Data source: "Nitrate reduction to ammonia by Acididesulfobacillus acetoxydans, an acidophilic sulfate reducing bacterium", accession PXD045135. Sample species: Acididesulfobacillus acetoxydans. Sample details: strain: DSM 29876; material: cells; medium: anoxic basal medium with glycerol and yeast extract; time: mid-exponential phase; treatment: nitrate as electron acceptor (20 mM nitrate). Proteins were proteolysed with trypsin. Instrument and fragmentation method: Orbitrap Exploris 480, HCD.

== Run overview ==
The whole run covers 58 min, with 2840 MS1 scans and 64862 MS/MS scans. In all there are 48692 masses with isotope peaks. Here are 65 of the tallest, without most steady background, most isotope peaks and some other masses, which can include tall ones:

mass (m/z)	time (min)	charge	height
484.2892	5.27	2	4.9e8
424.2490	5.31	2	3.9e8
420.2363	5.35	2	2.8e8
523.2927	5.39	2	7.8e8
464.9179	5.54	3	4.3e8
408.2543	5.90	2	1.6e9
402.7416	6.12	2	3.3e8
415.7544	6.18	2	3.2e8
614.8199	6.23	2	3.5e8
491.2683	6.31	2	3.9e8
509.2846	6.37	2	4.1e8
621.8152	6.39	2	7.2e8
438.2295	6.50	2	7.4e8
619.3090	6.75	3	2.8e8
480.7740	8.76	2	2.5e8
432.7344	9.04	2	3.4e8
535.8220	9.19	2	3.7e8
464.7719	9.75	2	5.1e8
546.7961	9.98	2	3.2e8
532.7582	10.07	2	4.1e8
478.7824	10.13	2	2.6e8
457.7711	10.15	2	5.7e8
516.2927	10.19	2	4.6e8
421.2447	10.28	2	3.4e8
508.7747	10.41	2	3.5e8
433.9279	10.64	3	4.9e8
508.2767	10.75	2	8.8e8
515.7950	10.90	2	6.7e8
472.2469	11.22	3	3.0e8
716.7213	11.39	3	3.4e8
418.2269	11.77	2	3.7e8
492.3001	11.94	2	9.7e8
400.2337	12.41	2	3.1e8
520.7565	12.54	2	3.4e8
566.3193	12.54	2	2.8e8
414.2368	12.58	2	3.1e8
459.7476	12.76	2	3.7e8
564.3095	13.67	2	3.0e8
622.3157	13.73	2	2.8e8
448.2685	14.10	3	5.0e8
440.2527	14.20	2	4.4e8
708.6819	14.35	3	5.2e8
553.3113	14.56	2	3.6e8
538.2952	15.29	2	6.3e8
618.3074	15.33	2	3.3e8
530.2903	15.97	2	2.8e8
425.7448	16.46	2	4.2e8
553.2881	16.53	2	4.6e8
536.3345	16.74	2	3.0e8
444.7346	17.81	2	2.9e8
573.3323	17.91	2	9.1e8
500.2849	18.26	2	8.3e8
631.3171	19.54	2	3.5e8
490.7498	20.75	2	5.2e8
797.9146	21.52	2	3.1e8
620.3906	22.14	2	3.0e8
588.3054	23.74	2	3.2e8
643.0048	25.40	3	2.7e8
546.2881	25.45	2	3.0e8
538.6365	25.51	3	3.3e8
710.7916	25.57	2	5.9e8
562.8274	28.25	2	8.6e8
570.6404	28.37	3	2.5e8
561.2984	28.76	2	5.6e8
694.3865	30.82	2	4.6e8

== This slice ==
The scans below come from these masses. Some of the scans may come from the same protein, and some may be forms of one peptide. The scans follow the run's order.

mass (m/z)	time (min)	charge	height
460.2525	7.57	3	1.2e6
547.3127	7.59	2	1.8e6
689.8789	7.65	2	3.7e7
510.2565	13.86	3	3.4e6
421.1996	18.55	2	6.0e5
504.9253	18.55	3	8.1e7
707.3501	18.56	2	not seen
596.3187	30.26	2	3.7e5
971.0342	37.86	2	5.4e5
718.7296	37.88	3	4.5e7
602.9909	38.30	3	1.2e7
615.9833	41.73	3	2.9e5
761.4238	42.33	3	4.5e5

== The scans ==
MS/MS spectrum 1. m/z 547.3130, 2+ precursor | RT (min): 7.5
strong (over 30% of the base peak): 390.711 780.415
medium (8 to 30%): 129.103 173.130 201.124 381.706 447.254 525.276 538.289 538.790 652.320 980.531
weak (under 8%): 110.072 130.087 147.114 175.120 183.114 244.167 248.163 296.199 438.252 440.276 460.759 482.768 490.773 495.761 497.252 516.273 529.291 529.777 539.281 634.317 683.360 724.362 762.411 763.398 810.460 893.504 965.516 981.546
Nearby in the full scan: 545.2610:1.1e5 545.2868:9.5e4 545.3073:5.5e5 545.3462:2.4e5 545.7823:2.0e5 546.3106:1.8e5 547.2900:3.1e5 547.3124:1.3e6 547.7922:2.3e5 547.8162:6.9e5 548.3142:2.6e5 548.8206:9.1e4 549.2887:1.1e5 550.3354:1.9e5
Annotation: 147.11 y1, 440.28 y3, 683.36 y5, 780.42 y6, 390.71 y6++, 893.50 y7, 447.25 y7++, 980.53 y8, 490.77 y8++, 201.12 b2, 810.46 b7, 129.10 y1-H2O, 130.09 y1-NH3, 762.41 y6-H2O, 763.40 y6-NH3, 381.71 y6-H2O++, 438.25 y7-H2O++, 183.11 b2-H2O, 296.20 b3-H2O, 173.13 a2, 538.79 precursor-NH3++, 497.25 internal PNER, 110.07 Imm-H
Candidate peptides:
  ISIPNERHK, 0.99

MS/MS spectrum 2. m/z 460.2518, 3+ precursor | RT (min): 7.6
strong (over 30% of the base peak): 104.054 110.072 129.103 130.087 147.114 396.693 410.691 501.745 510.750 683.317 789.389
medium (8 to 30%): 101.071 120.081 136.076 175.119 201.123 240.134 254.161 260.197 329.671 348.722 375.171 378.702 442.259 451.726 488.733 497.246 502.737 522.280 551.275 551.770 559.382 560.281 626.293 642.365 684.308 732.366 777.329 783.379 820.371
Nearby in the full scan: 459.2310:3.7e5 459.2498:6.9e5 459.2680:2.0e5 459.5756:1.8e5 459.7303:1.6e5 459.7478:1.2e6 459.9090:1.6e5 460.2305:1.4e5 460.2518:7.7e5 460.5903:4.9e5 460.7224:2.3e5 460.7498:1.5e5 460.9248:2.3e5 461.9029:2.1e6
Annotation: 147.11 y1, 260.20 y2, 559.38 y5, 348.72 y6++, 254.16 b2, 497.25 b4, 626.29 b5, 683.32 b6, 820.37 b7, 410.69 b7++, 510.75 b9++, 560.28 b10++, 129.10 y1-H2O, 130.09 y1-NH3, 501.75 b9-H2O++, 551.28 b10-H2O++, 551.77 b10-NH3++, 201.12 internal VT, 101.07 Imm-Q, 110.07 Imm-H
Candidate peptides:
  RPQDEGHVTVLK, 0.90

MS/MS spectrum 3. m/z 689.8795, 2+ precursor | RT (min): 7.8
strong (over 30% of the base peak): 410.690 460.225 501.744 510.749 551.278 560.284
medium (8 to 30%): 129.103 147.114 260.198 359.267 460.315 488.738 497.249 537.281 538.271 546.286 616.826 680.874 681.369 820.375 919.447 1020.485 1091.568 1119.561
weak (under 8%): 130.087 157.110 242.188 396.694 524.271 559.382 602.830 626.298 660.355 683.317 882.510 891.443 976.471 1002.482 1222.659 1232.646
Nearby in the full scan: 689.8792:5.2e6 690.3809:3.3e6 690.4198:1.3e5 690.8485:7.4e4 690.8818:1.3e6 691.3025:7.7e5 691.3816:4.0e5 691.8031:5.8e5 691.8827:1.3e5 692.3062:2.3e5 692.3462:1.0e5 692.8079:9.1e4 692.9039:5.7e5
The same neutral mass as scan 2, at another charge and at about the same time. Recurring here: scan 2's b6, b7, b7++, b9++, b10++, y1, y2 and y5.
Annotation: 147.11 y1, 260.20 y2, 359.27 y3, 460.32 y4, 559.38 y5, 882.51 y8, 1222.66 y11, 497.25 b4, 626.30 b5, 683.32 b6, 820.38 b7, 410.69 b7++, 919.45 b8, 460.23 b8++, 1020.49 b9, 510.75 b9++, 1119.56 b10, 560.28 b10++, 1232.65 b11, 616.83 b11++, 129.10 y1-H2O, 130.09 y1-NH3, 242.19 y2-H2O, 1002.48 b9-H2O, 501.74 b9-H2O++, 551.28 b10-H2O++, 891.44 a8, 1091.57 a10, 680.87 precursor-H2O++, 681.37 precursor-NH3++
Candidate peptides:
  RPQDEGHVTVLK, 0.99

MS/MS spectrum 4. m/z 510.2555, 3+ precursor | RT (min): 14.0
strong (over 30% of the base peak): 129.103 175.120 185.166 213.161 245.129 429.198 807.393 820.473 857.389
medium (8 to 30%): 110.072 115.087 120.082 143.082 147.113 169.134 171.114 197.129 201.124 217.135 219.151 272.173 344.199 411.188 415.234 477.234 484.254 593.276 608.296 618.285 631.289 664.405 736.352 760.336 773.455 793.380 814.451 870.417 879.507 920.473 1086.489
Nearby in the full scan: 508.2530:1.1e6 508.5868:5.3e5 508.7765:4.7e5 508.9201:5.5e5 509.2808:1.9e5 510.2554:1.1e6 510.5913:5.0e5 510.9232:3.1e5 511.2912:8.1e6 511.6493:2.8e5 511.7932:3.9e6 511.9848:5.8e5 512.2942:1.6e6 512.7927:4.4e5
Annotation: 147.11 y1, 631.29 y5, 760.34 y6, 857.39 y7, 429.20 y7++, 1086.49 y10, 593.28 y11++, 477.23 y13+++, 197.13 b2, 344.20 b3, 129.10 y1-H2O, 169.13 a2, 415.23 internal PFVA, 110.07 Imm-H, 120.08 Imm-F
Candidate peptides:
  VPFVASAPEAM[Oxidation]HEK, 0.99
Apparently also in the isolation window: VLAQAGMMAK (2+, m/z 510.28): 213.16 b2, 608.30 y6, 736.35 y7, 807.39 y8, 920.47 y9

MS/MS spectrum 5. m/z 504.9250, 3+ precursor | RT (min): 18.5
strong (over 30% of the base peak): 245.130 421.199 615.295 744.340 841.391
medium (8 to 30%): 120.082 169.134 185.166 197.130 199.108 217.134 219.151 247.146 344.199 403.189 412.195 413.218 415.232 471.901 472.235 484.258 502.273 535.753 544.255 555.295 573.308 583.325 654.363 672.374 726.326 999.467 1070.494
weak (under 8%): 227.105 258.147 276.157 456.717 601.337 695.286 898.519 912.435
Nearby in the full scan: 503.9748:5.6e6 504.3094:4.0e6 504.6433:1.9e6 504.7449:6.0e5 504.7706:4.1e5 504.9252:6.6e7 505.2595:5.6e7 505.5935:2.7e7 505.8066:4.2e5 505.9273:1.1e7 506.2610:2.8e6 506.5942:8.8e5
Compared with scan 4, this peptide measures about 15.99 Da lighter. Recurring here: that scan's b2 and b3. Shifted by that mass, divided by the ion's charge: that scan's y5 to 615.30, y6 to 744.34, y7 to 841.39, y7++ to 421.20, y10 to 1070.49.
Annotation: 276.16 y2, 413.22 y3, 544.26 y4, 615.30 y5, 744.34 y6, 841.39 y7, 421.20 y7++, 912.44 y8, 456.72 y8++, 999.47 y9, 1070.49 y10, 535.75 y10++, 471.90 y13+++, 197.13 b2, 344.20 b3, 601.34 b6, 672.37 b7, 258.15 y2-H2O, 726.33 y6-H2O, 412.20 y7-H2O++, 583.33 b6-H2O, 654.36 b7-H2O, 169.13 a2, 199.11 internal PE-CO, 217.13 internal PF-CO, 219.15 internal FV-CO, 227.11 internal PE, 245.13 internal PF, 247.15 internal FV, 573.31 internal PFVASA, 695.29 internal PEAMHE, 120.08 Imm-F, 472.24 y13+++ isotope
Candidate peptides:
  VPFVASAPEAMHEK, 0.99

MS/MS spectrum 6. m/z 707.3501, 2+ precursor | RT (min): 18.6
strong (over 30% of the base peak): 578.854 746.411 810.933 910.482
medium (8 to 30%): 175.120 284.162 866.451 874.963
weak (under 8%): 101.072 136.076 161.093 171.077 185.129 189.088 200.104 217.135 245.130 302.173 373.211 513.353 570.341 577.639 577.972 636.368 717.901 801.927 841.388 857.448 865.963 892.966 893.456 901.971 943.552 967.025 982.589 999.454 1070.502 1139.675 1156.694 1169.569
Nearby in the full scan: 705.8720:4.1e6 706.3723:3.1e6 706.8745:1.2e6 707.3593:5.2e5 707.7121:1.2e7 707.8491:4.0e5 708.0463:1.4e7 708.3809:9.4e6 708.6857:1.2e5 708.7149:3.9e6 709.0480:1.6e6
Annotation: 841.39 y7, 999.45 y9, 1070.50 y10, 1169.57 y11, 245.13 b2, 217.14 a2
Candidate peptides:
  PFVASAPEAMHEK, 0.50

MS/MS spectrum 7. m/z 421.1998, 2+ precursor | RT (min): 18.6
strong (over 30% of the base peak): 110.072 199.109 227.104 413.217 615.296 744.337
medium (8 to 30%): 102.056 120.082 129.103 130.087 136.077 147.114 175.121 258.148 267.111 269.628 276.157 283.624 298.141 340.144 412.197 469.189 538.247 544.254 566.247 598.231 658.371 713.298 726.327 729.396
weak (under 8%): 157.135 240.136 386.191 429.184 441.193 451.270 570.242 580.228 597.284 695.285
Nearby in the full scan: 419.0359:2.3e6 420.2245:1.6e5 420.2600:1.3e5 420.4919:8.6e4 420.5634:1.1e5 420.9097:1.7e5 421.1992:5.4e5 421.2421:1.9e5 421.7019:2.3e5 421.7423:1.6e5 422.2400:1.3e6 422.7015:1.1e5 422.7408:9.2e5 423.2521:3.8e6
Compared with scan 5, this peptide measures about 671.37 Da lighter. The two peak together, so the shorter may have broken off the longer in the ion source. Shared peaks include scan 5's y2, y3, y4, y5 and y6.
Annotation: 147.11 y1, 276.16 y2, 413.22 y3, 544.25 y4, 615.30 y5, 744.34 y6, 227.10 b2, 298.14 b3, 429.18 b4, 566.25 b5, 283.62 b5++, 695.29 b6, 129.10 y1-H2O, 130.09 y1-NH3, 258.15 y2-H2O, 597.28 y5-H2O, 726.33 y6-H2O, 199.11 a2, 538.25 a5, 412.20 precursor-H2O++, 267.11 internal HE, 340.14 internal AMH, 469.19 internal EAMH, 102.06 Imm-E, 110.07 Imm-H
Candidate peptides:
  PEAMHEK, 0.99

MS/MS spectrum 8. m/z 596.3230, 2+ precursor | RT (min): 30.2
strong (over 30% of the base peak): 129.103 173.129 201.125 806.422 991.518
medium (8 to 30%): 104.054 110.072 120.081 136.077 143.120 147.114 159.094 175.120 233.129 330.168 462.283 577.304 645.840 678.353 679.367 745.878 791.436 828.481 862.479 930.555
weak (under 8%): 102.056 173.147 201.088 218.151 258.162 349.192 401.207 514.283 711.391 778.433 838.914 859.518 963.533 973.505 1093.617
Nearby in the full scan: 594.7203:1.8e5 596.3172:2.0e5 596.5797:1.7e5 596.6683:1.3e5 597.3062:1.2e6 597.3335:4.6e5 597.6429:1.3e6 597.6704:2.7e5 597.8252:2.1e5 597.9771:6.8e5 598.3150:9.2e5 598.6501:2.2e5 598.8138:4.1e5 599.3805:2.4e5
Annotation: 147.11 y1, 218.15 y2, 349.19 y3, 462.28 y4, 577.30 y5, 678.35 y6, 791.44 y7, 862.48 y8, 991.52 y9, 201.13 b2, 330.17 b3, 401.21 b4, 514.28 b5, 129.10 y1-H2O, 973.51 y9-H2O, 173.13 a2, 201.09 internal EA, 102.06 Imm-E, 104.05 Imm-M
Candidate peptides:
  SIEALTDIMAK, 0.99

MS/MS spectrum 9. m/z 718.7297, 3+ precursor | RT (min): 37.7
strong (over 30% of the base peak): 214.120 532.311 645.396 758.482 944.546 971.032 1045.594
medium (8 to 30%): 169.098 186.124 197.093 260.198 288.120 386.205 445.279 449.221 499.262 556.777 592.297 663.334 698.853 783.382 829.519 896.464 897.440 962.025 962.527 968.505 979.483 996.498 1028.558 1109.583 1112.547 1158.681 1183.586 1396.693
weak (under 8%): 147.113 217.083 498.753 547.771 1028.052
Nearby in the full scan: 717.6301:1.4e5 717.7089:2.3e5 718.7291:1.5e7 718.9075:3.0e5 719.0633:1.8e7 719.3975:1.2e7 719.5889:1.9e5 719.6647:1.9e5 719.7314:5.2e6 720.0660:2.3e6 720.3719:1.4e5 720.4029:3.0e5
Annotation: 147.11 y1, 260.20 y2, 445.28 y4, 532.31 y5, 645.40 y6, 758.48 y7, 829.52 y8, 944.55 y9, 1045.59 y10, 1158.68 y11, 971.03 y18++, 1028.05 y19++, 214.12 b2, 449.22 b8++, 996.50 b9, 498.75 b9++, 1109.58 b10, 663.33 b12++, 1396.69 b13, 698.85 b13++, 1028.56 y10-NH3, 962.03 y18-H2O++, 962.53 y18-NH3++, 197.09 b2-NH3, 186.12 a2, 968.51 a9, 217.08 internal TD, 288.12 internal TDA, 386.21 internal LSGQ
Candidate peptides:
  VNPDRPMSVLTDAILSGQLK, 0.99

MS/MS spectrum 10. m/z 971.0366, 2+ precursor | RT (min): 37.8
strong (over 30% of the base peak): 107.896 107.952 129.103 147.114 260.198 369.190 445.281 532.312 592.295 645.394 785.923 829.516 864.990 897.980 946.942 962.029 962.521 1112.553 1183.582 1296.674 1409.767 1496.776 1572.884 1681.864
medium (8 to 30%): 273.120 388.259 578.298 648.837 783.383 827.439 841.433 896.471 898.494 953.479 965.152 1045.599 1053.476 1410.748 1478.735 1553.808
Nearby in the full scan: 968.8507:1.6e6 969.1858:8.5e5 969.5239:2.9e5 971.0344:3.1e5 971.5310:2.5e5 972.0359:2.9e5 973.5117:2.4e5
Against scan 9, the neutral mass is about 213.11 Da lighter. The two peak together, so the shorter may have broken off the longer in the ion source. The peaks in common include that scan's y1, y2, y4, y5, y6, y8 and y10. Shifted by that mass, divided by the ion's charge: scan 9's b9 to 783.38 (b7 here), b10 to 896.47 (b8 here), b13 to 1183.58 (b11 here), b13++ to 592.30 (b11++ here).
Annotation: 147.11 y1, 260.20 y2, 388.26 y3, 445.28 y4, 532.31 y5, 645.39 y6, 829.52 y8, 1045.60 y10, 1572.88 y15, 864.99 y16++, 369.19 b3, 783.38 b7, 896.47 b8, 1112.55 b10, 1183.58 b11, 592.30 b11++, 1296.67 b12, 648.84 b12++, 1409.77 b13, 1496.78 b14, 1553.81 b15, 1681.86 b16, 841.43 b16++, 897.98 b17++, 129.10 y1-H2O, 962.03 precursor-H2O++, 962.52 precursor-NH3++, 273.12 internal SGQ
Candidate peptides:
  PDRPMSVLTDAILSGQLK, 0.99

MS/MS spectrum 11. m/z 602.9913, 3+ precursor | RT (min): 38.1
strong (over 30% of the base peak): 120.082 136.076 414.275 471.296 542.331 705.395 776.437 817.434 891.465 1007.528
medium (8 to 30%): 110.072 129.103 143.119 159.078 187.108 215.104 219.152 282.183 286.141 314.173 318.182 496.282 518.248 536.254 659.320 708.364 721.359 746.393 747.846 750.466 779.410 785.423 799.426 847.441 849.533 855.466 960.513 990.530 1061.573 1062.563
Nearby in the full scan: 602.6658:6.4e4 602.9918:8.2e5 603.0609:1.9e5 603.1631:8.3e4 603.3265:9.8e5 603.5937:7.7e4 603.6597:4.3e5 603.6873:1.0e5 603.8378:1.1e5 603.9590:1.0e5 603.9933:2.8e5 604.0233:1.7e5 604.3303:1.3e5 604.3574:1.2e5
Annotation: 414.28 y4, 471.30 y5, 542.33 y6, 705.40 y7, 776.44 y8, 891.47 y9, 990.53 y10, 1061.57 y11, 318.18 b3, 536.25 b5, 746.39 b7, 817.43 b8, 129.10 y1-H2O, 518.25 b5-H2O, 799.43 b8-H2O, 187.11 internal VD-CO, 215.10 internal VD, 282.18 internal PLA, 286.14 internal AVD, 496.28 internal PLAVD, 120.08 Imm-F, 136.08 Imm-Y
Candidate peptides:
  FGLMSPLAVDAYAGPGLK, 0.99

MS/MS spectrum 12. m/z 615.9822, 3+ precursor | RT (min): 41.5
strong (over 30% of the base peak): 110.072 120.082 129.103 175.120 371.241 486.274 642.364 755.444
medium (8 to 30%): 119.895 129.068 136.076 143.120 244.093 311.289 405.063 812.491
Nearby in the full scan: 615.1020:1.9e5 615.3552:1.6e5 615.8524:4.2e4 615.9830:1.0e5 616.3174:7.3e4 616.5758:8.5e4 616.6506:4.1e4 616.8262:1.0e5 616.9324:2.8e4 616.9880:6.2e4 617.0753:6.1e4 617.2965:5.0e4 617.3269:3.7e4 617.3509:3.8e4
Annotation: 175.12 y1, 371.24 y3, 486.27 y4, 642.36 y6, 755.44 y7, 129.07 b2, 244.09 b3, 120.08 Imm-F
Candidate peptides:
  GADLAFAMANELGVDVPR, 0.90

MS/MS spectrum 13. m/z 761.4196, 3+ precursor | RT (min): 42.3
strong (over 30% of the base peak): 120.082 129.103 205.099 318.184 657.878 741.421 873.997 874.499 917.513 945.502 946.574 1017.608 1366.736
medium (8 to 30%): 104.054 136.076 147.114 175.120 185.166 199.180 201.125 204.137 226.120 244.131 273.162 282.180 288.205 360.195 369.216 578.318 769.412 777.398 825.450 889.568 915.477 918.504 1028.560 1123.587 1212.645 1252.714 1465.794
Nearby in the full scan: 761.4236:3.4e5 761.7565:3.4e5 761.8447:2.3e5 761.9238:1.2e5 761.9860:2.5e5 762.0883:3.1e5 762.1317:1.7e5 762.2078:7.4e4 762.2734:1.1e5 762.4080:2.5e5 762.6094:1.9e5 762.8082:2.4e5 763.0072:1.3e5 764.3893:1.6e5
Against scan 11, this peptide measures about 475.28 Da heavier. The peaks in common include that scan's b3. Shifted by that mass: scan 11's y5 to 946.57 (y9 here), y6 to 1017.61 (y10 here), y9 to 1366.74 (y13 here), y10 to 1465.79 (y14 here).
Annotation: 147.11 y1, 204.14 y3++, 946.57 y9, 1017.61 y10, 1366.74 y13, 1465.79 y14, 825.45 y16++, 874.00 y17++, 917.51 y18++, 205.10 b2, 318.18 b3, 129.10 y1-H2O, 226.12 internal AGP, 282.18 internal PLA, 369.22 internal SPLA, 104.05 Imm-M, 120.08 Imm-F, 136.08 Imm-Y, 874.50 y17++ isotope
Candidate peptides:
  FGLMSPLAVDAYAGPGLKSFLK, 0.99

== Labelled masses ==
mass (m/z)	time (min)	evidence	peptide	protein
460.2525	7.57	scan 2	RPQDEGHVTVLK	Carbon monoxide dehydrogenase (A0A8S0WZ83)
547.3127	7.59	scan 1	ISIPNERHK	Carbon monoxide dehydrogenase (A0A8S0WZ83)
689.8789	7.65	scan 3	RPQDEGHVTVLK	Carbon monoxide dehydrogenase (A0A8S0WZ83)
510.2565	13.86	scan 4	VPFVASAPEAM[Oxidation]HEK	Carbon monoxide dehydrogenase (A0A8S0WZ83)
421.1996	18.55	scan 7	PEAMHEK	Carbon monoxide dehydrogenase (A0A8S0WZ83)
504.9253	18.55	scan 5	VPFVASAPEAMHEK	Carbon monoxide dehydrogenase (A0A8S0WZ83)
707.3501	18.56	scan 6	PFVASAPEAMHEK (only a guess)	Carbon monoxide dehydrogenase (A0A8S0WZ83), if the peptide is right
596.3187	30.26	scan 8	SIEALTDIMAK	Carbon monoxide dehydrogenase (A0A8S0WZ83)
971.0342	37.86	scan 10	PDRPMSVLTDAILSGQLK	Carbon monoxide dehydrogenase (A0A8S0WZ83)
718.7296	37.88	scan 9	VNPDRPMSVLTDAILSGQLK	Carbon monoxide dehydrogenase (A0A8S0WZ83)
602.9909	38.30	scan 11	FGLMSPLAVDAYAGPGLK	Carbon monoxide dehydrogenase (A0A8S0WZ83)
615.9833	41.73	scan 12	GADLAFAMANELGVDVPR	Carbon monoxide dehydrogenase (A0A8S0WZ83)
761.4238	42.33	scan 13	FGLMSPLAVDAYAGPGLKSFLK	Carbon monoxide dehydrogenase (A0A8S0WZ83)

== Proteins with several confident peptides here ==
- Scans 1, 2, 3, 4, 5, 7, 8, 9, 10, 11, 12 and 13: 10 peptides of Carbon monoxide dehydrogenase (DEACI_1305, A0A8S0WZ83). These scans cover residues 415-423, 429-459, 472-483, 505-526 and 554-585 of its 672 residues. Scan 6 may belong here too.